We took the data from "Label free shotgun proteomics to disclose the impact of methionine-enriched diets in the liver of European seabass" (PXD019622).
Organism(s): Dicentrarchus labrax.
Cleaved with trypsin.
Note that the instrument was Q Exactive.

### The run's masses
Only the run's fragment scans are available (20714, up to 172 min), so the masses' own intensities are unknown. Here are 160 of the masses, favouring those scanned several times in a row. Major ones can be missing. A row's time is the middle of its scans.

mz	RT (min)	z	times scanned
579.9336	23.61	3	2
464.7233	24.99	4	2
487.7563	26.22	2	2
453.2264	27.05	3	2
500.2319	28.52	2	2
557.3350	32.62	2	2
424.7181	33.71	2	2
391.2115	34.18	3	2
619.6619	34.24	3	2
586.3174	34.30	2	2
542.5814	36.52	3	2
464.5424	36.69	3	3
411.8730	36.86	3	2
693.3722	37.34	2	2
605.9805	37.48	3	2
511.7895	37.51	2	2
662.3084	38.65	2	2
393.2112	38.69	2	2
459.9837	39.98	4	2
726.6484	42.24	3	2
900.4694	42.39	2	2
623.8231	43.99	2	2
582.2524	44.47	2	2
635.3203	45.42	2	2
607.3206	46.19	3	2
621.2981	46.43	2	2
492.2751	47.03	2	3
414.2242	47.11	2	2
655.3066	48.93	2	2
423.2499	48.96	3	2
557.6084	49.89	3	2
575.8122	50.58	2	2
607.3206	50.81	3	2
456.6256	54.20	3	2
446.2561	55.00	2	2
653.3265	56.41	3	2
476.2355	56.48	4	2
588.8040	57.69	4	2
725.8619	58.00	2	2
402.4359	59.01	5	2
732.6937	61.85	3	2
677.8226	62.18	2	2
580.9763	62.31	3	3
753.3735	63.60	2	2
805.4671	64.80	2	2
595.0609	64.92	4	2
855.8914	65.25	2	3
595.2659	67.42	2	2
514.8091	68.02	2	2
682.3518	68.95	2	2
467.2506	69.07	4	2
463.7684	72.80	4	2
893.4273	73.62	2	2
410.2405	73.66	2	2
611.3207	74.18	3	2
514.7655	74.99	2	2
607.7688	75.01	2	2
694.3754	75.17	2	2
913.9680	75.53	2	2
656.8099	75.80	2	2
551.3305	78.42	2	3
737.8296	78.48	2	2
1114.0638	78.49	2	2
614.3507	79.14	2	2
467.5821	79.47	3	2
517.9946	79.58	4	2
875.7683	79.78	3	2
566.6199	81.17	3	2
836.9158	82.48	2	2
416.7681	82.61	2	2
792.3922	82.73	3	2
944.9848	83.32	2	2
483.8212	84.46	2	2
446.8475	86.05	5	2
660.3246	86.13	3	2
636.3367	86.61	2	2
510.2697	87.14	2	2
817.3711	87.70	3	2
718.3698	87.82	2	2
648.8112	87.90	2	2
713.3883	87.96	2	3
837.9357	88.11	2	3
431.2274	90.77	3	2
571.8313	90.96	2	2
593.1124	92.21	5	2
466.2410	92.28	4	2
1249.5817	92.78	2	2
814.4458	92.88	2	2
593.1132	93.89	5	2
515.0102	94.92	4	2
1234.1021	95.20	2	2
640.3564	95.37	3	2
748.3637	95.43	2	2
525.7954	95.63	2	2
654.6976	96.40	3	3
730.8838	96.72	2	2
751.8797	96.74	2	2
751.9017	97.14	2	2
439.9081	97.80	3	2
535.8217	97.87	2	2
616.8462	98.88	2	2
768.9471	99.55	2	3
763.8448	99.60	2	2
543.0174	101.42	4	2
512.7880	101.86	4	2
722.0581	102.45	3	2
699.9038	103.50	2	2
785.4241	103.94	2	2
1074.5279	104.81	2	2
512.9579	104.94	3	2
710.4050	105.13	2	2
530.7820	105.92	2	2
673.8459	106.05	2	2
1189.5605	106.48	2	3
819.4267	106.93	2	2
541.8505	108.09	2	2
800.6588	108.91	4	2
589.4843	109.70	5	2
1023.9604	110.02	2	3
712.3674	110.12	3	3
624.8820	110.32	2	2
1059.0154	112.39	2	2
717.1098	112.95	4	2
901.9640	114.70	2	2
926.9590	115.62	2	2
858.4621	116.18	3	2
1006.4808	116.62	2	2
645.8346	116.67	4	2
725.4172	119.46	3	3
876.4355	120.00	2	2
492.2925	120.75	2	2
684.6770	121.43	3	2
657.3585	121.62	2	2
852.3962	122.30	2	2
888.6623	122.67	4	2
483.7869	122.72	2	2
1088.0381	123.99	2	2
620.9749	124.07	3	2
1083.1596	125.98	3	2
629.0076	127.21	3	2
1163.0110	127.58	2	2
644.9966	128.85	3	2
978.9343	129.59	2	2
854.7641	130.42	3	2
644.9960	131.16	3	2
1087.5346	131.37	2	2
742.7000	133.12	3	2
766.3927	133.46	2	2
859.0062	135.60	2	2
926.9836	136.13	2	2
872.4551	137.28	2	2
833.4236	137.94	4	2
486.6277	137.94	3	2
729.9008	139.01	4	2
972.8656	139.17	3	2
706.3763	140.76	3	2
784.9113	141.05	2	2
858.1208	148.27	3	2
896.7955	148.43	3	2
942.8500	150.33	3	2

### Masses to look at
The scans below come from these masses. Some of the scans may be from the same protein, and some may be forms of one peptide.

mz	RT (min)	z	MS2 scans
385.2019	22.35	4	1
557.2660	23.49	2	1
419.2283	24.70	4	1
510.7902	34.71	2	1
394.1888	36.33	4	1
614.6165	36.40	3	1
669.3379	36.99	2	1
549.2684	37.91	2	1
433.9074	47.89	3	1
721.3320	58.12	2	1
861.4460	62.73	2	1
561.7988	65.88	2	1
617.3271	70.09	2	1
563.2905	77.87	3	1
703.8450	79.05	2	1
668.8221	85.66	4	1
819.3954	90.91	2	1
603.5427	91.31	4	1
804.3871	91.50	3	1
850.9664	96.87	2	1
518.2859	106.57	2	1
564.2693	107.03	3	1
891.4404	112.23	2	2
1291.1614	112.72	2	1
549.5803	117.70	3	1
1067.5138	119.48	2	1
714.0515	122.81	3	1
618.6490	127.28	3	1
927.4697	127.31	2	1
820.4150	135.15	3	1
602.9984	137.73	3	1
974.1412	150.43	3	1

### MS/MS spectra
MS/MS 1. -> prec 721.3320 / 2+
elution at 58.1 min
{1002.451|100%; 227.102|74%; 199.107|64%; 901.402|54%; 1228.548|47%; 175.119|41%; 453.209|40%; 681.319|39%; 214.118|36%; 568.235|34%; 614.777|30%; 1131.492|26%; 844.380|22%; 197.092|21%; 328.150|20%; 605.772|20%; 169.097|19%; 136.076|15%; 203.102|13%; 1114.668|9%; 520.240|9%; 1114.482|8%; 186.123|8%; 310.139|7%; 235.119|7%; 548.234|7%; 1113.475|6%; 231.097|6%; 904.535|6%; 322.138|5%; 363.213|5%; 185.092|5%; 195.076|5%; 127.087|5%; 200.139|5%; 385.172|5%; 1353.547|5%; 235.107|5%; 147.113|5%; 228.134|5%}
Assignments: y1 +R 175.119 | y3 +YD 453.209 | y4 +D 568.235 | y5 +I 681.319 | y6 +Y 844.380 | y7 +G 901.402 | y8 +T 1002.451 | y9 +E 1131.492 | y10 +P 1228.548 | y10^2 614.777 | b2 +VN 214.118 | y9-H2O 1113.475 | y10-H2O^2 605.772 | b2-NH3 197.092 | a2 186.123 | internal-PE-CO 199.107 | internal-ET-CO 203.102 | internal-PE 227.102 | internal-ET 231.097 | internal-PET-H2O 310.139 | internal-TGY 322.138 | internal-PET 328.150 | internal-PETG 385.172 | internal-PETGY 548.234 | imm. Y 136.076 | y9-H2O isotope 1114.482
Top candidate: VNPETGYIDYDR (confidence 99%)
Source protein: Serine hydroxymethyltransferase (A0A8P4GJ62)

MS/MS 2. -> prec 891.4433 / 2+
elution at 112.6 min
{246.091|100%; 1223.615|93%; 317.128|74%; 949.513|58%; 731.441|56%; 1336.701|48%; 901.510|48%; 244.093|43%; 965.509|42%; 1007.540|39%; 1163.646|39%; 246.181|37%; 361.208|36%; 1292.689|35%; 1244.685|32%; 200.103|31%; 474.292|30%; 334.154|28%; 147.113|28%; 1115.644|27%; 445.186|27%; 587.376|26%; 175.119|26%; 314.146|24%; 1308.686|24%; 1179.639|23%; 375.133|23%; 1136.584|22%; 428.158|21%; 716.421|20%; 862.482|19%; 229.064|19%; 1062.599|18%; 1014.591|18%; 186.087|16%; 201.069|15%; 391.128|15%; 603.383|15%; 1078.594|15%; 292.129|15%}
Assignments: none made
Top candidate: no confident match

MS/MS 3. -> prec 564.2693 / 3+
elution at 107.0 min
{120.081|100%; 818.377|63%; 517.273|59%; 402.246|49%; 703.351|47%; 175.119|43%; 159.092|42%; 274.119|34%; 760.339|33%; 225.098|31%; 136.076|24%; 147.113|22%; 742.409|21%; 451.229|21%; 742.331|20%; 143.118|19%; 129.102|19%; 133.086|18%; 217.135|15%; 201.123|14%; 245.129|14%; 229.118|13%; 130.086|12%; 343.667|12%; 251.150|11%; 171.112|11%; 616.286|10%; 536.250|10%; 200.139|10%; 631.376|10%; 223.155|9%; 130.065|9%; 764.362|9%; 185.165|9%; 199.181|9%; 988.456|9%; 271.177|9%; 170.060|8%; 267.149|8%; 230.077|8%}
Assignments: y1 +R 175.119 | y3 +NI 402.246 | y4 +D 517.273 | y5 +W 703.351 | y6 +D 818.377 | b2 +SH 225.098 | b5 +PFF 616.286 | b7 +SG 760.339 | b9 +ID 988.456 | y2-NH3 271.177 | y5-NH3^2 343.667 | b7-H2O 742.331 | internal-GI-CO 143.118 | internal-GI 171.112 | internal-ID-CO 201.123 | internal-PF-CO 217.135 | internal-ID 229.118 | internal-DN 230.077 | internal-PF 245.129 | internal-PFFSG 536.250 | imm. F 120.081 | imm. W 159.092
Top candidate: SHPFFSGIDWDNIR (confidence 99%)
Source protein: non-specific serine/threonine protein kinase (cdc42bpb, A0A8P4KQT3)

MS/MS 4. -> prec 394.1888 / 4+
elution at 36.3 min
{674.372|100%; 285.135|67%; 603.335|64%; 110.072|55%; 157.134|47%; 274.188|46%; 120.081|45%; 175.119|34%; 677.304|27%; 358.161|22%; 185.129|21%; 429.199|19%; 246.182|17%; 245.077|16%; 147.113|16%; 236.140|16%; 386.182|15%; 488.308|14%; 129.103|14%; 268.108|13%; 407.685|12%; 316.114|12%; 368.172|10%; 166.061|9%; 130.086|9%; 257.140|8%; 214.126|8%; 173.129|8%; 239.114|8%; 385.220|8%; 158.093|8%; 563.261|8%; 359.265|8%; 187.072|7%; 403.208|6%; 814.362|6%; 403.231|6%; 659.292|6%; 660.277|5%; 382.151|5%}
Assignments: y1 +R 175.119 | y2 +V 274.188 | y3 +E 403.231 | y4 +C[Carbamidomethyl] 563.261 | y5 +N 677.304 | y6 +H 814.362 | y6^2 407.685 | b2 +FH 285.135 | b3 +T 386.182 | y1-NH3 158.093 | y3-H2O 385.220 | y5-H2O 659.292 | y5-NH3 660.277 | b3-H2O 368.172 | a2 257.140 | internal-HT 239.114 | imm. H 110.072 | imm. F 120.081
Top candidate: FHTINFHNC[Carbamidomethyl]EVR (confidence 99%)
Source protein: Heterogeneous nuclear ribonucleoprotein A3 (hnrnpa3, A0A8C4DTD7)

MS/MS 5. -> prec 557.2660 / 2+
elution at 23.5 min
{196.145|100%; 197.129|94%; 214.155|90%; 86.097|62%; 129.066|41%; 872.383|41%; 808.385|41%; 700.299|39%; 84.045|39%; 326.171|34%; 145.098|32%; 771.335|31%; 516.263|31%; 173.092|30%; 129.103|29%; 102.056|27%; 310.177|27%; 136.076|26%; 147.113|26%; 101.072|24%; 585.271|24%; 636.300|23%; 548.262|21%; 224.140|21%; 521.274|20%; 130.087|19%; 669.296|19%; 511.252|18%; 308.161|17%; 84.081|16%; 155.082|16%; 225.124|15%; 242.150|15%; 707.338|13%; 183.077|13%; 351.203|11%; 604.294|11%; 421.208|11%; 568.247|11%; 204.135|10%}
Assignments: y1 +K 147.113 | y2 +Y 310.177 | y4 +M[Oxidation]Q 585.271 | y5 +D 700.299 | y6 +A 771.335 | y7 +T 872.383 | b2 +QI 242.150 | y1-H2O 129.103 | y1-NH3 130.087 | y3-NH3 421.208 | y4-CH4SO 521.274 | y4-NH3 568.247 | y5-CH4SO 636.300 | y6-CH4SO 707.338 | y7-CH4SO 808.385 | b2-H2O 224.140 | b2-NH3 225.124 | b3-NH3 326.171 | b5-H2O 511.252 | a1 101.072 | a2 214.155 | precursor-H2O^2 548.262 | internal-TA-CO 145.098 | internal-TA-H2O 155.082 | internal-TA 173.092 | imm. Q-NH3 84.045 | imm. K-NH3 84.081 | imm. L/I 86.097 | imm. Y 136.076
Top candidate: QITADM[Oxidation]QYK (confidence 99%)
Source protein: ADP/ATP translocase (si:dkey-251i10.1, A0A8P4FVG4)

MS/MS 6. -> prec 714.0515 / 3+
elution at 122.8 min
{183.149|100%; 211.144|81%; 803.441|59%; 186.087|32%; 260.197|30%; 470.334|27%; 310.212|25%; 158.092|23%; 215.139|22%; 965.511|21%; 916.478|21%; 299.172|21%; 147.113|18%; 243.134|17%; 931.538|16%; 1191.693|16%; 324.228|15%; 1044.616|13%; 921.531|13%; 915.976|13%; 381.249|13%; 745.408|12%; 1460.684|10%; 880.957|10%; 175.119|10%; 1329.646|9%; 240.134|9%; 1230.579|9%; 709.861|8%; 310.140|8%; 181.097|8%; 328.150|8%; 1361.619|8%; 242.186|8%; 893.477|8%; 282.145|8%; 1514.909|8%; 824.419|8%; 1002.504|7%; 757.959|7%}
Assignments: y1 +K 147.113 | y2 +L 260.197 | y7 745.408 | y9 +EQ 1002.504 | b2 +EL 243.134 | y2-H2O 242.186 | a2 215.139
Top candidate: ELILADRDLVEQGADEILK (confidence 85%); or PLVALLDGRDC[Carbamidomethyl]TVEMPILK (confidence 10%)
Source protein: diphthine methyl ester synthase (dph5, A0A8P4FZE2)

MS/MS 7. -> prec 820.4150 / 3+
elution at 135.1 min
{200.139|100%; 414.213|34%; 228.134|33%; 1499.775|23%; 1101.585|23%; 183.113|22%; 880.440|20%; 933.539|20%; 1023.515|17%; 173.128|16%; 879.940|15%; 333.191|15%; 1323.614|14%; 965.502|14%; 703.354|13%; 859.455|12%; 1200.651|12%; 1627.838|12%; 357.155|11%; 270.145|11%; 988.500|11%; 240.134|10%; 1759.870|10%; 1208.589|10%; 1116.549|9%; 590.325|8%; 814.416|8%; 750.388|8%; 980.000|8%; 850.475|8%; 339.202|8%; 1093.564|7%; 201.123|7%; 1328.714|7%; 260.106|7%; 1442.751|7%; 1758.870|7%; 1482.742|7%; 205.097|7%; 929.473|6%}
Assignments: y2 +WK 333.191 | y5 +PSW 703.354 | y6 +R 859.455 | y7 +E 988.500 | y8 +L 1101.585 | y9 +V 1200.651 | y10 +Q 1328.714 | y11 +N 1442.751 | y12 +G 1499.775 | y12^2 750.388 | y13 +Q 1627.838 | y13^2 814.416 | y14 +M 1758.870 | y14^2 879.940 | y15^2 +V 929.473 | y16^2 +T 980.000 | y17^2 +S 1023.515 | y18^2 +W 1116.549 | b2 +NL 228.134 | b3 +W 414.213 | y12-NH3 1482.742 | a2 200.139 | internal-TV-CO 173.128 | internal-TV-H2O 183.113 | internal-TV 201.123 | internal-MQ 260.106 | y14^2 isotope 880.440 | y14 isotope 1759.870
Top candidate: NLWSTVMQGNQVLERPSWWK (confidence 99%)
Source protein: Acyl-coenzyme A oxidase (A0A8C4GXS4)

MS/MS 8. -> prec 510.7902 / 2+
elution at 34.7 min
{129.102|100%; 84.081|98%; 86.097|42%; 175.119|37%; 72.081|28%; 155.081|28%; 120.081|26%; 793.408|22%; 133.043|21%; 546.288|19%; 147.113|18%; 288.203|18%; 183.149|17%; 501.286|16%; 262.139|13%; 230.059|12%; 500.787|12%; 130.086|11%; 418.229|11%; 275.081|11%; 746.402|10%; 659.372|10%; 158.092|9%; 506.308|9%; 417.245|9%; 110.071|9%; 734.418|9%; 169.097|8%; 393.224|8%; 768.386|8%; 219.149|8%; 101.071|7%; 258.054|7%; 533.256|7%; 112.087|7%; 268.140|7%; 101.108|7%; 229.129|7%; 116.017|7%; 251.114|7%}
Assignments: y1 +K 147.113 | y2 +D 262.139 | y4 +GV 418.229 | y5 +D 533.256 | y7 +FL 793.408 | y1-H2O 129.102 | y1-NH3 130.086 | a1 101.108 | imm. V 72.081 | imm. K-NH3 84.081 | imm. L/I 86.097 | imm. F 120.081
Top candidate: KVFLDGVDK (confidence 99%)
Source protein: ADP/ATP translocase (si:dkey-251i10.1, A0A8P4FVG4)

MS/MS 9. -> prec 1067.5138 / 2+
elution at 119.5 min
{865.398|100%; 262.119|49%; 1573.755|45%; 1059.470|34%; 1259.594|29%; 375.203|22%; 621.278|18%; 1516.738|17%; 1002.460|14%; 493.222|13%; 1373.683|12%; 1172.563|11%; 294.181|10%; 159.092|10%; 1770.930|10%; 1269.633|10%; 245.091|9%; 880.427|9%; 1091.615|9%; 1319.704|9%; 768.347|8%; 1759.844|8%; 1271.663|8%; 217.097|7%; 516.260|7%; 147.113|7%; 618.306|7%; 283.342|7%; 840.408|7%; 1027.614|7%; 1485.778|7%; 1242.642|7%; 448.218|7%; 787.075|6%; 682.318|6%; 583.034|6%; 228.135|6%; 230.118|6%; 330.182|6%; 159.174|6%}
Assignments: y4 493.222 | y6 +GA 621.278 | y7 +F 768.347 | y8 +P 865.398 | y9 +H 1002.460 | y10 +G 1059.470 | y11 +L 1172.563 | y12 +S 1259.594 | y15 +GSL 1516.738 | y16 +G 1573.755 | y17 +W 1759.844 | y17^2 880.427 | b2 +FN 262.119 | b3 +L 375.203 | b5 +WG 618.306 | b12 1269.633 | b2-NH3 245.091 | internal-NL 228.135 | imm. W 159.092
Top candidate: FNLWGGSLSLGHPFGATGC[Carbamidomethyl]R (confidence 99%)
Source protein: Trifunctional enzyme subunit beta, mitochondrial (hadhb, A0A8C4DLP6)

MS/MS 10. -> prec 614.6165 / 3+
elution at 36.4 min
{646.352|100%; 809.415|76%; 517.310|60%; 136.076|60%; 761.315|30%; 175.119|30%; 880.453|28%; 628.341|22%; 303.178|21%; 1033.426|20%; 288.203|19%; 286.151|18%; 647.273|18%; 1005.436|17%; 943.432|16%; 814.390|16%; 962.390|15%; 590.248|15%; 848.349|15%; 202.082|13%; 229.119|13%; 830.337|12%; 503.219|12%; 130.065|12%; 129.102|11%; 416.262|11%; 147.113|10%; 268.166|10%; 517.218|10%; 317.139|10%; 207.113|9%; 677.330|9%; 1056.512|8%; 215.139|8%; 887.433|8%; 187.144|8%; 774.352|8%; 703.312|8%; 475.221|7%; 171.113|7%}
Assignments: y1 +R 175.119 | y2 +Q 303.178 | y3 +I 416.262 | y4 +T 517.310 | y5 +E 646.352 | y6 +Y 809.415 | y7 +A 880.453 | b2 +RC[Carbamidomethyl] 317.139 | b3 +W 503.219 | b4 +S 590.248 | b5 +G 647.273 | b6 +N 761.315 | b7 +S 848.349 | b8 +N 962.390 | b9 +A 1033.426 | b9^2 517.218 | y2-NH3 286.151 | y5-H2O 628.341 | b7-H2O 830.337 | a3 475.221 | a9 1005.436 | internal-TI-CO 187.144 | internal-NS 202.082 | internal-TI 215.139 | imm. Y 136.076
Top candidate: RC[Carbamidomethyl]WSGNSNAYETIQR (confidence 99%)
Source protein: Urocanate hydratase (A0A8C4FDF0)

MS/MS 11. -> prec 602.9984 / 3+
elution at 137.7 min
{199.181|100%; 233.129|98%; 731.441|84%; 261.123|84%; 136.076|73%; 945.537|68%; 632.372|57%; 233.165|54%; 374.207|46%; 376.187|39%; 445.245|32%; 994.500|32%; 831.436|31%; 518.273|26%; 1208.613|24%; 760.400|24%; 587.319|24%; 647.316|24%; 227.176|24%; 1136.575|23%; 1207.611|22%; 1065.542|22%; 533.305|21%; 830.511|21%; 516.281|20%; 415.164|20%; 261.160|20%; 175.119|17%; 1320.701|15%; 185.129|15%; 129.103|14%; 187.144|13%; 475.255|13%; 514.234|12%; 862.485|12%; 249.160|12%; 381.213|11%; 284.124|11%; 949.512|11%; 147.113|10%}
Assignments: y1 +K 147.113 | y3 +FS 381.213 | y4 +H 518.273 | y5 +E 647.316 | y6 +L 760.400 | y7 +A 831.436 | y8 +Y 994.500 | y9 +A 1065.542 | y10 +A 1136.575 | y11 +A 1207.611 | y12 +L 1320.701 | b2 +LI 227.176 | y1-H2O 129.103 | a2 199.181 | internal-IPY 374.207 | internal-PYLA 445.245 | internal-PYLAA 516.281 | internal-PYLAAA 587.319 | imm. Y 136.076 | y11 isotope 1208.613
Top candidate: LIPYLAAAYALEHFSK (confidence 99%)
Source protein: Acyl-coenzyme A oxidase (A0A8C4GXS4)
Probably mixed in: FLDVVVSALSR (2+, m/z 603.35): y1 175.119 | b2 261.160 | b3 376.187 | b4 475.255 | y5 533.305 | y6 632.372 | y7 731.441 | y8 830.511 | y9 945.537

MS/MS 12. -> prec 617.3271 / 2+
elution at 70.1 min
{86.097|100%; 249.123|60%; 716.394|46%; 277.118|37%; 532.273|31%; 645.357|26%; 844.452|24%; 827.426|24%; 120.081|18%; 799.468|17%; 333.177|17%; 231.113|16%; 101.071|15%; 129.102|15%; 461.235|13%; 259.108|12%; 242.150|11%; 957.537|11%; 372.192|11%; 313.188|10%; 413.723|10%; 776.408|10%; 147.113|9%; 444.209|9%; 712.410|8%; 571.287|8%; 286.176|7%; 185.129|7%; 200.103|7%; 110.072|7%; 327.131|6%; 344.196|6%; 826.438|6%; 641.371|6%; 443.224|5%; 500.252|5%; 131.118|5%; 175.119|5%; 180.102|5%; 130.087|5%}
Assignments: y1 +K 147.113 | y3 +GE 333.177 | y4 +Q 461.235 | y5 +A 532.273 | y6 +L 645.357 | y7 +A 716.394 | y8 +Q 844.452 | y9 +I 957.537 | b2 +EF 277.118 | y1-H2O 129.102 | y1-NH3 130.087 | y4-H2O 443.224 | y4-NH3 444.209 | y8-H2O 826.438 | y8-NH3 827.426 | y8-H2O^2 413.723 | b2-H2O 259.108 | b3-H2O 372.192 | b4-H2O 500.252 | b5-H2O 571.287 | a2 249.123 | internal-AL 185.129 | internal-QA 200.103 | internal-IQ 242.150 | internal-IQA 313.188 | imm. L/I 86.097 | imm. Q 101.071 | imm. F 120.081
Top candidate: EFIQALAQGEK (confidence 99%)
Source protein: Serine hydroxymethyltransferase (A0A8P4GJ62)

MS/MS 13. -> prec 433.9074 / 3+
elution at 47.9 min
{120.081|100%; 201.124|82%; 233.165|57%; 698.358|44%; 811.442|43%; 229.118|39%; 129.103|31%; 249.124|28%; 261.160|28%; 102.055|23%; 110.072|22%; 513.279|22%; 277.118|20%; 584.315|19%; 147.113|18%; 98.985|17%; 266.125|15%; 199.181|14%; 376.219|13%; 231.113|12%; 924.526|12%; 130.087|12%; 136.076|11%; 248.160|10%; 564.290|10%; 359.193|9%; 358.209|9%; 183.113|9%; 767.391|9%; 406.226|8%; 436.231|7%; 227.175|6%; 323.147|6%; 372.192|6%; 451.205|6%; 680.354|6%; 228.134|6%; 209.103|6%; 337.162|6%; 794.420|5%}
Assignments: y1 +K 147.113 | y2 +T 248.160 | y3 +Q 376.219 | y4 +H 513.279 | y5 +A 584.315 | y6 +N 698.358 | y7 +L 811.442 | y7^2 406.226 | y8 +L 924.526 | b2 +VE 229.118 | y1-H2O 129.103 | y1-NH3 130.087 | y3-H2O 358.209 | y3-NH3 359.193 | y6-H2O 680.354 | y7-NH3 794.420 | a2 201.124 | internal-LL-CO 199.181 | internal-AH 209.103 | internal-LL 227.175 | internal-LN 228.134 | internal-FL-CO 233.165 | internal-EF-CO 249.124 | internal-FL 261.160 | internal-HQ 266.125 | internal-EF 277.118 | internal-NAH 323.147 | internal-AHQ 337.162 | internal-LNAH 436.231 | internal-NAHQ 451.205 | imm. E 102.055 | imm. H 110.072 | imm. F 120.081
Top candidate: VEFLLNAHQTK (confidence 99%)
Source protein: Collagen type VI alpha 6 chain (LOC127362922, A0A8P4GET1)

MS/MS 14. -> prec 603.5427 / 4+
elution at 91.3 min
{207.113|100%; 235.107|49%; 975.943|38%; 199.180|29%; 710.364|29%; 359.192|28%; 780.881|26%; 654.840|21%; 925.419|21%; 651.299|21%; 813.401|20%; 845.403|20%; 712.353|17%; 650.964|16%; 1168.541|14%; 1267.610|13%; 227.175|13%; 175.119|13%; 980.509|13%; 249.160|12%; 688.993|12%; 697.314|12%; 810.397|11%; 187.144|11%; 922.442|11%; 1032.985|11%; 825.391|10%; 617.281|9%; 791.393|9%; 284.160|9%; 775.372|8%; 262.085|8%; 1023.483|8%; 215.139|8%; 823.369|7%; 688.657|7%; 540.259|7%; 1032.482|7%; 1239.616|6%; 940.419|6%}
Assignments: y1 +R 175.119 | y4 +MYA 540.259 | y6 +GL 710.364 | y7 +D 825.391 | y8 +D 940.419 | y11^2 +VLR 654.840 | y12^2 +D 712.353 | y13^2 +H 780.881 | y14^2 +E 845.403 | y15^2 +C[Carbamidomethyl] 925.419 | y15^3 617.281 | y16^2 +T 975.943 | y16^3 650.964 | y17^2 +L 1032.482 | y17^3 688.657 | b2 +AY 235.107 | y17-H2O^2 1023.483 | a2 207.113 | internal-LT-CO 187.144 | internal-IL-CO 199.180 | internal-LT 215.139 | internal-IL 227.175 | internal-TC[Carbamidomethyl] 262.085 | y16^3 isotope 651.299 | y17^3 isotope 688.993 | y17^2 isotope 1032.985
Top candidate: AYILTC[Carbamidomethyl]EHDVLRDDGLMYAR (confidence 99%)
Source protein: Tumor necrosis factor ligand superfamily member 10 (A0A8C4H9Z6)

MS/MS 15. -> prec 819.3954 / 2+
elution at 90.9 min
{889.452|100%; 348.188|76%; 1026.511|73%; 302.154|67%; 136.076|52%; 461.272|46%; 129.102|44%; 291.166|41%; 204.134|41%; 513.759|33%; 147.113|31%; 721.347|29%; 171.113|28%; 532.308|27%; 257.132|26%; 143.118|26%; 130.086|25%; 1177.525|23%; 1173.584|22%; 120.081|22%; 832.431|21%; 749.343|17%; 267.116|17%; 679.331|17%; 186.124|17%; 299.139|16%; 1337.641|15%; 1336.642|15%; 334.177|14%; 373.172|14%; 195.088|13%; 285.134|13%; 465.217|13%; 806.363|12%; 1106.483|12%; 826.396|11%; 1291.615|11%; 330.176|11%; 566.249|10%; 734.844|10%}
Assignments: y1 +K 147.113 | y2 +G 204.134 | y3 +S 291.166 | y4 +G 348.188 | y5 +L 461.272 | y6 +A 532.308 | y9 +GGW 832.431 | y10 +G 889.452 | y11 +H 1026.511 | y11^2 513.759 | y12 +F 1173.584 | y13 +Y 1336.642 | b2 +GL 171.113 | b3 +M 302.154 | b4 +Y 465.217 | b6 +FH 749.343 | b7 +G 806.363 | b10 +GGW 1106.483 | b11 +A 1177.525 | y1-H2O 129.102 | y1-NH3 130.086 | y2-H2O 186.124 | y4-H2O 330.176 | a2 143.118 | a6 721.347 | internal-HG 195.088 | internal-FH 285.134 | imm. F 120.081 | imm. Y 136.076 | y13 isotope 1337.641
Top candidate: GLMYFHGGGWALGSGK (confidence 99%)
Source protein: Tumor necrosis factor ligand superfamily member 10 (A0A8C4H9Z6)

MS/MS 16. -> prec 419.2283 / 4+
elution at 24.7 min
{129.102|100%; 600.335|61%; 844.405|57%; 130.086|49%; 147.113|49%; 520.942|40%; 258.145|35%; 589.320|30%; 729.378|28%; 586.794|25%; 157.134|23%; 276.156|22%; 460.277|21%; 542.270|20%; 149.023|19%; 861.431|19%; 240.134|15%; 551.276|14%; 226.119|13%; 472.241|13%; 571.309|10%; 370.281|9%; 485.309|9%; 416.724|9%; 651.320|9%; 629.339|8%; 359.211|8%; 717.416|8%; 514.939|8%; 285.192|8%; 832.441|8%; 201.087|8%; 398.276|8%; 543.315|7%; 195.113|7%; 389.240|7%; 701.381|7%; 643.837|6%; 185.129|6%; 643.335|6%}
Assignments: none made
Top candidate: no confident match

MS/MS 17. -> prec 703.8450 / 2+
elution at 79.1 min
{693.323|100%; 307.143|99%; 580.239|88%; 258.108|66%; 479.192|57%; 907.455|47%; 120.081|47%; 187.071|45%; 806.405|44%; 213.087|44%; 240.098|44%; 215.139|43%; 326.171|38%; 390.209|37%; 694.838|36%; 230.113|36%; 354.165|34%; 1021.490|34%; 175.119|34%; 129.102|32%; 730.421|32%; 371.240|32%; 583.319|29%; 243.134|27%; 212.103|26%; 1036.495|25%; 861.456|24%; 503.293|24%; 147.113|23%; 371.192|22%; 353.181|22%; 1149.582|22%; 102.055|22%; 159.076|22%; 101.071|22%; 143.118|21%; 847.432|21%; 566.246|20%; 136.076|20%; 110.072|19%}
Assignments: y1 +K 147.113 | y2 +C[Carbamidomethyl] 307.143 | y4 +GD 479.192 | y5 +T 580.239 | y6 +L 693.323 | y7 +I 806.405 | y8 +T 907.455 | y9 +E 1036.495 | y10 +L 1149.582 | b2 +QE 258.108 | b3 +L 371.192 | y1-H2O 129.102 | b2-H2O 240.098 | b3-H2O 353.181 | b3-NH3 354.165 | a1 101.071 | a2 230.113 | precursor-H2O^2 694.838 | internal-TG 159.076 | internal-TI 215.139 | internal-EL 243.134 | imm. E 102.055
Top candidate: QELETILTGDC[Carbamidomethyl]K (confidence 99%)
Source protein: Collagen type VI alpha 6 chain (LOC127362922, A0A8P4GET1)

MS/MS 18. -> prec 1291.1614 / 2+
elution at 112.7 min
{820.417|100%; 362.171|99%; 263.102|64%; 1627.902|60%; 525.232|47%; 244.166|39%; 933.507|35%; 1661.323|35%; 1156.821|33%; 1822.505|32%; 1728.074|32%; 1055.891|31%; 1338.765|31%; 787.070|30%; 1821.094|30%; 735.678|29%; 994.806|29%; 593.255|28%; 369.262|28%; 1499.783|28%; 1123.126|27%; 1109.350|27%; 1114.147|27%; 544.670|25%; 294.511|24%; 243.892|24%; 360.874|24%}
Assignments: y2 +PK 244.166 | y8 820.417 | y9 +L 933.507 | y15 1627.902 | b2 +DF 263.102 | b3 +V 362.171 | b4 +Y 525.232
Top candidate: DFVYVSQDPKDQLLLGPTYGTPK (confidence 90%)
Source protein: Trifunctional enzyme subunit beta, mitochondrial (hadhb, A0A8C4DLP6)

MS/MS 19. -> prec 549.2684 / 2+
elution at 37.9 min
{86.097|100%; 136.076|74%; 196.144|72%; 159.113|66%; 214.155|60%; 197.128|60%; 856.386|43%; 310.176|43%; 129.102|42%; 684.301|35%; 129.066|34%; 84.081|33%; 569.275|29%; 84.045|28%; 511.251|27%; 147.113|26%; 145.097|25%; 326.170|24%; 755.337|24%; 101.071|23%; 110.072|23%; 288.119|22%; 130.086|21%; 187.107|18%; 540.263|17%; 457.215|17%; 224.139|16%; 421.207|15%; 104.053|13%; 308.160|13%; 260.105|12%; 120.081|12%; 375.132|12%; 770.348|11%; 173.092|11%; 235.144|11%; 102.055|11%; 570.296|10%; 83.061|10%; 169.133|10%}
Relative to scan 5, the neutral mass is about 16.00 Da lighter. Recurring here: that scan's y1 and y2. Moved by the same mass: scan 5's y4 to 569.275, y5 to 684.301, y6 to 755.337, y7 to 856.386.
Assignments: y1 +K 147.113 | y2 +Y 310.176 | y4 +MQ 569.275 | y5 +D 684.301 | y6 +A 755.337 | y7 +T 856.386 | y1-H2O 129.102 | y1-NH3 130.086 | y3-NH3 421.207 | b2-H2O 224.139 | b3-NH3 326.170 | b5-H2O 511.251 | b7-H2O 770.348 | a1 101.071 | a2 214.155 | precursor-H2O^2 540.263 | internal-TA-CO 145.097 | internal-TA 173.092 | internal-MQ 260.105 | internal-TAD 288.119 | internal-DMQ 375.132 | imm. Q-NH3 84.045 | imm. K-NH3 84.081 | imm. L/I 86.097 | imm. M 104.053 | imm. Y 136.076
Top candidate: QITADMQYK (confidence 99%)
Source protein: ADP/ATP translocase (si:dkey-251i10.1, A0A8P4FVG4)

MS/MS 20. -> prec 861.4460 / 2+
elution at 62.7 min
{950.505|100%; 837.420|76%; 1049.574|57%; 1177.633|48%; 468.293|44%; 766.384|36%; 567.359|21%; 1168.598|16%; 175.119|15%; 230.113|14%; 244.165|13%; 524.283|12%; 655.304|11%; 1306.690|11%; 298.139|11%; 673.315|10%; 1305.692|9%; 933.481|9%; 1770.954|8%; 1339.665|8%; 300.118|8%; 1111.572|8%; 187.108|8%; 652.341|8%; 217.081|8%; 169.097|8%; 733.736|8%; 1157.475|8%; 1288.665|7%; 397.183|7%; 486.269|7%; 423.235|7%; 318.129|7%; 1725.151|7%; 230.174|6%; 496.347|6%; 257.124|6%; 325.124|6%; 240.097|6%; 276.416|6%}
Assignments: y1 +R 175.119 | y3 +TF 423.235 | y4 +T 524.283 | y5 +Q 652.341 | y6 +N 766.384 | y7 +A 837.420 | y8 +L 950.505 | y9 +V 1049.574 | y10 +Q 1177.633 | y11 +Q 1305.692 | b2 +VS 187.108 | b6 673.315 | y8-NH3 933.481 | y11-NH3 1288.665 | b2-H2O 169.097 | b3-H2O 298.139 | b6-H2O 655.304 | internal-SE 217.081 | internal-TQ 230.113 | internal-QQ 257.124 | internal-SET-H2O 300.118 | internal-SET 318.129 | y11 isotope 1306.690
Top candidate: VSETQQVLANQTTFR (confidence 99%)
Source protein: Protein-glutamine gamma-glutamyltransferase K (tgm1l1, A0A8C4HDP1)

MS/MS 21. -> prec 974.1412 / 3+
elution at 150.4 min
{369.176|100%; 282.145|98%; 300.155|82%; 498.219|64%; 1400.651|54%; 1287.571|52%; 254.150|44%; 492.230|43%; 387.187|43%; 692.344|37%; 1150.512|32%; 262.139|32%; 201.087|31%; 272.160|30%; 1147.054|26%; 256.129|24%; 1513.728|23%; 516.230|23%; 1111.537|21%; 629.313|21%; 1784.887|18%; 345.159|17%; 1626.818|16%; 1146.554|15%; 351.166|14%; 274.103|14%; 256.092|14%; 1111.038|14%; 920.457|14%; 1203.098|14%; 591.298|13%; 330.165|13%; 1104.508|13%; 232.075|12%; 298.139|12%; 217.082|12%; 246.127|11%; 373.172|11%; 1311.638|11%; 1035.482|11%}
Assignments: none made
Top candidate: none found

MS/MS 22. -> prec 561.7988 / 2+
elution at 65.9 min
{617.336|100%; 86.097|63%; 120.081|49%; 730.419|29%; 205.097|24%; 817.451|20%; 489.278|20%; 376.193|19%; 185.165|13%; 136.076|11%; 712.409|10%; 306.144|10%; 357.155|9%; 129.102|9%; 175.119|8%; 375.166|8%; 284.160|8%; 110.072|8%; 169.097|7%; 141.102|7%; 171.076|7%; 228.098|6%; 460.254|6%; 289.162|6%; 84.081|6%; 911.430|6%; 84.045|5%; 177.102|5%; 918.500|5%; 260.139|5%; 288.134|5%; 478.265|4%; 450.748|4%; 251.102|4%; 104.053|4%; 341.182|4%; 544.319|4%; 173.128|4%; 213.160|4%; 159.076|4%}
Assignments: y1 +R 175.119 | y3 +GG 289.162 | y4 +S 376.193 | y5 +L 489.278 | y7 +GA 617.336 | y8 +L 730.419 | y9 +S 817.451 | y10 +T 918.500 | b2 +FG 205.097 | b3 +T 306.144 | y8-H2O 712.409 | y10-H2O^2 450.748 | b3-H2O 288.134 | b4-H2O 375.166 | a2 177.102 | internal-GT 159.076 | imm. L/I 86.097 | imm. F 120.081
Top candidate: FGTSLGALSGGR (confidence 99%)
Source protein: Acyl-coenzyme A oxidase (A0A8C4GXS4)

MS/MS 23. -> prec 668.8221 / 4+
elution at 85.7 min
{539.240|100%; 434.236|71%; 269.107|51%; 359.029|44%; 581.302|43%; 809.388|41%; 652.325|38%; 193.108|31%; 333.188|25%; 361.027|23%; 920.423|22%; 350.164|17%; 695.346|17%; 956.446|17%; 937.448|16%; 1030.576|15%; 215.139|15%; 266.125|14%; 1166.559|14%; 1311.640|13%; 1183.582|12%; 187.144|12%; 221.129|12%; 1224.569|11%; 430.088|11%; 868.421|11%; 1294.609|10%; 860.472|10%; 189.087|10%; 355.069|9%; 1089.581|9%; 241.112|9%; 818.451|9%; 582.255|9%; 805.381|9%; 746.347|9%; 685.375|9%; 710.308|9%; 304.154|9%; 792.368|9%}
Assignments: b4 539.240 | b5 +I 652.325 | b10 1183.582 | b10-NH3 1166.559
Top candidate: IHQC[Carbamidomethyl]ISISMLADKLNMSPEEAER (confidence 35%); or WLNSPNSYTKVSVEGGEERYNSR (confidence 5%)
Source protein: Eukaryotic translation initiation factor 3 subunit E (EIF3E, A0A8P4JV12), if the peptide is right

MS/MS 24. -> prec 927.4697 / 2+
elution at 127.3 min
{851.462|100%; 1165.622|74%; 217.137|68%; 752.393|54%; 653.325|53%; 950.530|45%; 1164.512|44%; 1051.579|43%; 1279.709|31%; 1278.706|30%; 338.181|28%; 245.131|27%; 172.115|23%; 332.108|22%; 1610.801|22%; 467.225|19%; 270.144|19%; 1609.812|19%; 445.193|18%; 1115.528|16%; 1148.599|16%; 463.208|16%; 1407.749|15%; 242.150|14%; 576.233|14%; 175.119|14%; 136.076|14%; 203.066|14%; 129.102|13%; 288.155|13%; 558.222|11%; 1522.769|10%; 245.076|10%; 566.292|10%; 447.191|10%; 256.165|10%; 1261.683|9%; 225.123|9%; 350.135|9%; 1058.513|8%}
Assignments: y1 +R 175.119 | y2 +Y 338.181 | y3 +E 467.225 | y4 +V 566.292 | y5 +S 653.325 | y6 +V 752.393 | y7 +V 851.462 | y8 +V 950.530 | y9 +T 1051.579 | y10 +N 1165.622 | y11 +L 1278.706 | y12 +E 1407.749 | y13 +D 1522.769 | y14 +S 1609.812 | b2 +ML 245.131 | b4 +SD 447.191 | b5 +E 576.233 | y10-NH3 1148.599 | y11-NH3 1261.683 | b5-H2O 558.222 | a2 217.137 | internal-SD 203.066 | internal-DE 245.076 | internal-SDE 332.108 | internal-LSDE 445.193 | imm. Y 136.076 | y11 isotope 1279.709
Top candidate: MLSDELNTVVVSVEYR (confidence 99%)
Source protein: Tumor necrosis factor ligand superfamily member 10 (A0A8C4H9Z6)

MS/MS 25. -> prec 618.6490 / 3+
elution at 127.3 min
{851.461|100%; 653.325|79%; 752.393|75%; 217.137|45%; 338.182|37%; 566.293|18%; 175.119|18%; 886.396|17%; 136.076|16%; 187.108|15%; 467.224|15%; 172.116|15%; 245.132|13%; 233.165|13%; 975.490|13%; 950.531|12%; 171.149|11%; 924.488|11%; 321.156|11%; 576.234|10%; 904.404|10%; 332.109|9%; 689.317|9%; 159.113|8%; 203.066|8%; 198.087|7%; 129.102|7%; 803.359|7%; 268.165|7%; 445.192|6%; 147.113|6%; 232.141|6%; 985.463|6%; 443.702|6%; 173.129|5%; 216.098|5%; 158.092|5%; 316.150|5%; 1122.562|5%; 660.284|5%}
The same neutral mass as scan 24, at another charge and at about the same time. The peaks in common include that scan's y1, y2, y3, y4, y5, y6, y7 and y8.
Assignments: y1 +R 175.119 | y2 +Y 338.182 | y3 +E 467.224 | y4 +V 566.293 | y5 +S 653.325 | y6 +V 752.393 | y7 +V 851.461 | y8 +V 950.531 | b2 +ML 245.132 | b5 +SDE 576.234 | b6 +L 689.317 | b7 +N 803.359 | b8 +T 904.404 | y1-NH3 158.092 | y2-NH3 321.156 | b8-H2O 886.396 | b9-H2O 985.463 | a2 217.137 | internal-VS-CO 159.113 | internal-VS 187.108 | internal-NT-H2O 198.087 | internal-SD 203.066 | internal-NT 216.098 | internal-LSD 316.150 | internal-SDE 332.109 | internal-LSDE 445.192 | imm. Y 136.076
Top candidate: MLSDELNTVVVSVEYR (confidence 99%)
Source protein: Tumor necrosis factor ligand superfamily member 10 (A0A8C4H9Z6)

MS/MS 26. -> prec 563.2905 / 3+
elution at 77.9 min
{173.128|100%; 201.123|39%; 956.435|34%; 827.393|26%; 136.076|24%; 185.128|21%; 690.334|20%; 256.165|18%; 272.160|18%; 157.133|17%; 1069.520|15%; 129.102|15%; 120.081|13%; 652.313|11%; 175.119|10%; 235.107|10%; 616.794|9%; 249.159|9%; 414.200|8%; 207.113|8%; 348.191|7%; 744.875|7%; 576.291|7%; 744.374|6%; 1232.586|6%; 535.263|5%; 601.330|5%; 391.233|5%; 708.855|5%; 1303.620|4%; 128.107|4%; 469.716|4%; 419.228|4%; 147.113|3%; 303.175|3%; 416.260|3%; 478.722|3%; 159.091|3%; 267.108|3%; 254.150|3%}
Assignments: y1 +R 175.119 | y2 +Q 303.175 | y3 +L 416.260 | y4 +C[Carbamidomethyl] 576.291 | y5 +N 690.334 | y6 +H 827.393 | y6^2 414.200 | y7 +E 956.435 | y7^2 478.722 | y8 +I 1069.520 | y8^2 535.263 | y9 +Y 1232.586 | y9^2 616.794 | y10 +A 1303.620 | y10^2 652.313 | y11^2 +L 708.855 | y12^2 +A 744.374 | b2 +SL 201.123 | b3 +A 272.160 | y7-H2O^2 469.716 | b3-H2O 254.150 | b6-H2O 601.330 | a2 173.128 | internal-LA-CO 157.133 | internal-LA 185.128 | internal-AY-CO 207.113 | internal-AY 235.107 | internal-ALA 256.165 | internal-EH 267.108 | internal-LAY 348.191 | internal-ALAY 419.228 | imm. Y 136.076 | y12^2 isotope 744.875
Top candidate: SLALAYIEHNC[Carbamidomethyl]LQR (confidence 99%)
Source protein: Acyl-coenzyme A oxidase (A0A8C4GXS4)

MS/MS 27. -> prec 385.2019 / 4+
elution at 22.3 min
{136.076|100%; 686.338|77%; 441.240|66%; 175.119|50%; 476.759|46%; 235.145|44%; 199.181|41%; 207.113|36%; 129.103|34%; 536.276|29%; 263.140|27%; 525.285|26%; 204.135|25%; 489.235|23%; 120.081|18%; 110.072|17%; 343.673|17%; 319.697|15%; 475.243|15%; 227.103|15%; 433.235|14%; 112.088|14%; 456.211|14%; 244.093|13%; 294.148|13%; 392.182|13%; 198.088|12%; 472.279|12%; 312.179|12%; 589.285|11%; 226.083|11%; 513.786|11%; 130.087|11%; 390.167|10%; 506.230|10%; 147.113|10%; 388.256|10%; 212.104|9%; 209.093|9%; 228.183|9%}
Assignments: y1 +R 175.119 | y5^2 319.697 | y8^2 +GGE 441.240 | y9^2 +A 476.759 | y10^2 +P 525.285 | b2 +VY 263.140 | b3 +E 392.182 | b4 +P 489.235 | a2 235.145 | internal-EP-H2O 209.093 | internal-GGE-H2O 226.083 | internal-EP 227.103 | internal-GGE 244.093 | internal-YEP 390.167 | imm. H 110.072 | imm. R-NH3 112.088 | imm. Y 136.076
Top candidate: VYEPPAGGEGHLRR (confidence 99%)
Source protein: Tumor necrosis factor ligand superfamily member 10 (A0A8C4H9Z6)

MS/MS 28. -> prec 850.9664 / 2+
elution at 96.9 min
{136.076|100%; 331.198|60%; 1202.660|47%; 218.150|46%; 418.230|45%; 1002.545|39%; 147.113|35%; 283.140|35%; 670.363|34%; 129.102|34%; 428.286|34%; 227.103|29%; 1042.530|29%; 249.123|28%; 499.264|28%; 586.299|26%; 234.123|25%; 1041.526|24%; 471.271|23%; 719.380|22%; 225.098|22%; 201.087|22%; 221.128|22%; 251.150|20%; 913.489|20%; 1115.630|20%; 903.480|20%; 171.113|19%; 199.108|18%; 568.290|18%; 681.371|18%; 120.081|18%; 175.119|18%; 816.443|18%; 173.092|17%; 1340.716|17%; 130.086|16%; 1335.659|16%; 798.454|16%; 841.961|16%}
Assignments: y1 +K 147.113 | y3 +PS 331.198 | y4 +S 418.230 | y8 816.443 | y9 +S 903.480 | y10 +V 1002.545 | y11 +I 1115.630 | y12 +S 1202.660 | y13^2 +H 670.363 | b2 +TF 249.123 | b4 +LH 499.264 | b5 +S 586.299 | b7 +IV 798.454 | y1-H2O 129.102 | y1-NH3 130.086 | b5-H2O 568.290 | b6-H2O 681.371 | a2 221.128 | a4 471.271 | precursor-H2O^2 841.961 | internal-GL 171.113 | internal-HS 225.098 | internal-LH 251.150 | imm. F 120.081
Top candidate: TFLHSIVSGLEVSPSK (confidence 99%)
Source protein: Collagen type VI alpha 6 chain (LOC127362922, A0A8P4GET1)

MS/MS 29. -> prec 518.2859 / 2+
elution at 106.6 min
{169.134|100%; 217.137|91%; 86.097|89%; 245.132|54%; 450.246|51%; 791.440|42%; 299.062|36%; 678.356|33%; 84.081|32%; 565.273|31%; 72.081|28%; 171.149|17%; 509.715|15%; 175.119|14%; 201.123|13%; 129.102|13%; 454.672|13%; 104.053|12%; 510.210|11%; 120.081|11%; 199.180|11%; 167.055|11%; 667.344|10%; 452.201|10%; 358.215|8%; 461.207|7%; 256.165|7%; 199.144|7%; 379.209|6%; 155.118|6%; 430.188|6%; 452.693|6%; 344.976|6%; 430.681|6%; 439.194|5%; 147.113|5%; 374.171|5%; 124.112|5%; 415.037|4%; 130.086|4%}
Assignments: y1 +R 175.119 | y3 +GF 379.209 | y4 +A 450.246 | y5 +D 565.273 | y6 +L 678.356 | y7 +L 791.440 | b2 +LM 245.132 | b3 +L 358.215 | a2 217.137 | imm. L/I 86.097 | imm. M 104.053 | imm. F 120.081
Top candidate: LMLLDAGFR (confidence 99%)
Source protein: Tumor necrosis factor ligand superfamily member 10 (A0A8C4H9Z6)

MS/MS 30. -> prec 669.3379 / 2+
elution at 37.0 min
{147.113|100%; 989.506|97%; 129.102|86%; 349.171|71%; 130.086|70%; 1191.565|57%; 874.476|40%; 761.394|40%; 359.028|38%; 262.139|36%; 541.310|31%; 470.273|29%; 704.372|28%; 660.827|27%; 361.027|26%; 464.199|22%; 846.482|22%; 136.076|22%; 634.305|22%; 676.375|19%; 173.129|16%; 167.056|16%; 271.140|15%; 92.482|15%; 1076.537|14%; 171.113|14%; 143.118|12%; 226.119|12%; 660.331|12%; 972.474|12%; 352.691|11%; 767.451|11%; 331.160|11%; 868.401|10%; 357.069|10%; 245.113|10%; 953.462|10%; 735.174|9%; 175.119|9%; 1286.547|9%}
Assignments: y1 +K 147.113 | y2 +D 262.139 | y3 +S 349.171 | y4 +D 464.199 | y6 +GL 634.305 | y8 +AY 868.401 | b4 470.273 | b5 +A 541.310 | b6 +Y 704.372 | b6^2 352.691 | b7 +G 761.394 | b8 +L 874.476 | b9 +D 989.506 | b10 +S 1076.537 | b11 +D 1191.565 | y1-H2O 129.102 | y1-NH3 130.086 | y2-NH3 245.113 | y3-H2O 331.160 | b9-NH3 972.474 | a6 676.375 | a8 846.482 | precursor-H2O^2 660.331 | precursor-NH3^2 660.827 | internal-GL-CO 143.118 | internal-GL 171.113 | imm. Y 136.076
Top candidate: RALEAYGLDSDK (confidence 99%)
Source protein: Serine hydroxymethyltransferase (A0A8P4GJ62)

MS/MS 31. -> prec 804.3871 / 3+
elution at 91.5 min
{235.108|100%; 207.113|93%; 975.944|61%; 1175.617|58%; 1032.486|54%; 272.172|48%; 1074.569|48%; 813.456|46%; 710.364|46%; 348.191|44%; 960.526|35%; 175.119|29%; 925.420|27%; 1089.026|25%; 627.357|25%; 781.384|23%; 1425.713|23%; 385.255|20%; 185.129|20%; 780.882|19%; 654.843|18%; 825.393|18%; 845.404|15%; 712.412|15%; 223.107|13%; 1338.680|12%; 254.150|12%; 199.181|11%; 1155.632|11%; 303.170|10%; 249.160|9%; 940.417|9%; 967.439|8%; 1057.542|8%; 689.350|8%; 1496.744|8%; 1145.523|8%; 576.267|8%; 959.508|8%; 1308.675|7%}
Same neutral mass as scan 14, at another charge and at about the same time. Shared peaks include that scan's y7, y8, y11^2, y13^2, y14^2, y15^2, y16^2 and y17^2.
Assignments: y1 +R 175.119 | y6 710.364 | y7 +D 825.393 | y8 +D 940.417 | y11 +VLR 1308.675 | y11^2 654.843 | y13^2 +HD 780.882 | y14^2 +E 845.404 | y15^2 +C[Carbamidomethyl] 925.420 | y16^2 +T 975.944 | y17^2 +L 1032.486 | y18^2 +I 1089.026 | b2 +AY 235.108 | b3 +I 348.191 | y16-NH3^2 967.439 | a2 207.113 | y13^2 isotope 781.384
Top candidate: AYILTC[Carbamidomethyl]EHDVLRDDGLMYAR (confidence 99%)
Source protein: Tumor necrosis factor ligand superfamily member 10 (A0A8C4H9Z6)

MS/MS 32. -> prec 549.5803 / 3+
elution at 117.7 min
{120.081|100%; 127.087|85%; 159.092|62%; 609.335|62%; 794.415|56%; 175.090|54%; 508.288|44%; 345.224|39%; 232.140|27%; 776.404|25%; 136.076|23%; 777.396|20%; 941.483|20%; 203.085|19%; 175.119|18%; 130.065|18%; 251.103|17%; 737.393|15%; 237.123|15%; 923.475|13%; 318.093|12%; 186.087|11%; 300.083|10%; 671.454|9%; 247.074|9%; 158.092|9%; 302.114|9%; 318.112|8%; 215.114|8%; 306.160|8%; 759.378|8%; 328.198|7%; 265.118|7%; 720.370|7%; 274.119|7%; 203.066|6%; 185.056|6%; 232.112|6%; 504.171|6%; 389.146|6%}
Assignments: y1 +R 175.119 | y2 +G 232.140 | y3 +L 345.224 | y4 +Y 508.288 | y5 +T 609.335 | y6 +Q 737.393 | y7 +G 794.415 | y8 +F 941.483 | b2 +AM 203.085 | b3 +D 318.112 | y1-NH3 158.092 | y2-NH3 215.114 | y3-NH3 328.198 | y6-NH3 720.370 | y7-H2O 776.404 | y7-NH3 777.396 | y8-H2O 923.475 | a2 175.090 | internal-DS-H2O 185.056 | internal-GQ 186.087 | internal-DS 203.066 | internal-TY-CO 237.123 | internal-MD 247.074 | internal-TY 265.118 | internal-DW-CO 274.119 | internal-DSD-H2O 300.083 | internal-DW 302.114 | internal-DSD 318.093 | internal-SDW 389.146 | internal-DSDW 504.171 | imm. F 120.081 | imm. Y 136.076 | imm. W 159.092
Top candidate: AMDSDWFGQTYLGR (confidence 99%)
Source protein: Trifunctional enzyme subunit beta, mitochondrial (hadhb, A0A8C4DLP6)

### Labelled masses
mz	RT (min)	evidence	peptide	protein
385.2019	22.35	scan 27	VYEPPAGGEGHLRR	Tumor necrosis factor ligand superfamily member 10 (A0A8C4H9Z6)
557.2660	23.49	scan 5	QITADM[Oxidation]QYK	si:dkey-251i10.1
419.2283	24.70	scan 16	not assigned	-
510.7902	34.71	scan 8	KVFLDGVDK	si:dkey-251i10.1
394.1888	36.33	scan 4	FHTINFHNC[Carbamidomethyl]EVR	hnrnpa3
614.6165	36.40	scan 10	RC[Carbamidomethyl]WSGNSNAYETIQR	Urocanate hydratase (A0A8C4FDF0)
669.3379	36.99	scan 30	RALEAYGLDSDK	Serine hydroxymethyltransferase (A0A8P4GJ62)
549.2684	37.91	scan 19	QITADMQYK	si:dkey-251i10.1
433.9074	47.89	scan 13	VEFLLNAHQTK	Collagen type VI alpha 6 chain (A0A8P4GET1)
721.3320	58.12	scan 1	VNPETGYIDYDR	Serine hydroxymethyltransferase (A0A8P4GJ62)
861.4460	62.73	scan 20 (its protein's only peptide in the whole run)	VSETQQVLANQTTFR	tgm1l1 (rests on one peptide)
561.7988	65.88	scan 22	FGTSLGALSGGR	Acyl-coenzyme A oxidase (A0A8C4GXS4)
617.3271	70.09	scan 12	EFIQALAQGEK	Serine hydroxymethyltransferase (A0A8P4GJ62)
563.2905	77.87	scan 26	SLALAYIEHNC[Carbamidomethyl]LQR	Acyl-coenzyme A oxidase (A0A8C4GXS4)
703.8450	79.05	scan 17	QELETILTGDC[Carbamidomethyl]K	Collagen type VI alpha 6 chain (A0A8P4GET1)
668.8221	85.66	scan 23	IHQC[Carbamidomethyl]ISISMLADKLNMSPEEAER (only a guess)	EIF3E, if the peptide is right
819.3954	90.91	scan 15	GLMYFHGGGWALGSGK	Tumor necrosis factor ligand superfamily member 10 (A0A8C4H9Z6)
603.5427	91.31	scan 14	AYILTC[Carbamidomethyl]EHDVLRDDGLMYAR	Tumor necrosis factor ligand superfamily member 10 (A0A8C4H9Z6)
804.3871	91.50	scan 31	AYILTC[Carbamidomethyl]EHDVLRDDGLMYAR	Tumor necrosis factor ligand superfamily member 10 (A0A8C4H9Z6)
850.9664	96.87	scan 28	TFLHSIVSGLEVSPSK	Collagen type VI alpha 6 chain (A0A8P4GET1)
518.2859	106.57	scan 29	LMLLDAGFR	Tumor necrosis factor ligand superfamily member 10 (A0A8C4H9Z6)
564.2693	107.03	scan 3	SHPFFSGIDWDNIR	cdc42bpb
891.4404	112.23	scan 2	not assigned	-
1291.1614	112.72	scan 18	DFVYVSQDPKDQLLLGPTYGTPK	hadhb
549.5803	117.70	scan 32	AMDSDWFGQTYLGR	hadhb
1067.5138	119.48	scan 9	FNLWGGSLSLGHPFGATGC[Carbamidomethyl]R	hadhb
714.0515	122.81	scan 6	ELILADRDLVEQGADEILK	dph5
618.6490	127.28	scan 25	MLSDELNTVVVSVEYR	Tumor necrosis factor ligand superfamily member 10 (A0A8C4H9Z6)
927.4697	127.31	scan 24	MLSDELNTVVVSVEYR	Tumor necrosis factor ligand superfamily member 10 (A0A8C4H9Z6)
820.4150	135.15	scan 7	NLWSTVMQGNQVLERPSWWK	Acyl-coenzyme A oxidase (A0A8C4GXS4)
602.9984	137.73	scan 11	LIPYLAAAYALEHFSK	Acyl-coenzyme A oxidase (A0A8C4GXS4)
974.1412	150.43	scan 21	not assigned	-

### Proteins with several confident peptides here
- Scans 1, 12 and 30: 3 peptides of Serine hydroxymethyltransferase (A0A8P4GJ62). These scans cover residues 101-112, 176-187 and 448-458 of its 485 residues.
- Scans 5, 8 and 19: 2 peptides of ADP/ATP translocase (si:dkey-251i10.1, A0A8P4FVG4). These scans cover residues 46-54 and 99-107 of its 300 residues.
- Scans 7, 11, 22 and 26: 4 peptides of Acyl-coenzyme A oxidase (A0A8C4GXS4). These scans cover residues 357-368, 416-431, 617-630 and 696-715 of its 731 residues.
- Scans 9, 18 and 32: 3 peptides of Trifunctional enzyme subunit beta, mitochondrial (hadhb, A0A8C4DLP6). These scans cover residues 342-364, 395-408 and 420-439 of its 477 residues.
- Scans 13, 17 and 28: 3 peptides of Collagen type VI alpha 6 chain (LOC127362922, A0A8P4GET1). These scans cover residues 481-491, 607-618 and 645-660 of its 2779 residues.
- Scans 14, 15, 24, 25, 27, 29 and 31: 5 peptides of Tumor necrosis factor ligand superfamily member 10 (A0A8C4H9Z6). These scans cover residues 32-40, 99-128, 138-153 and 346-365 of its 738 residues.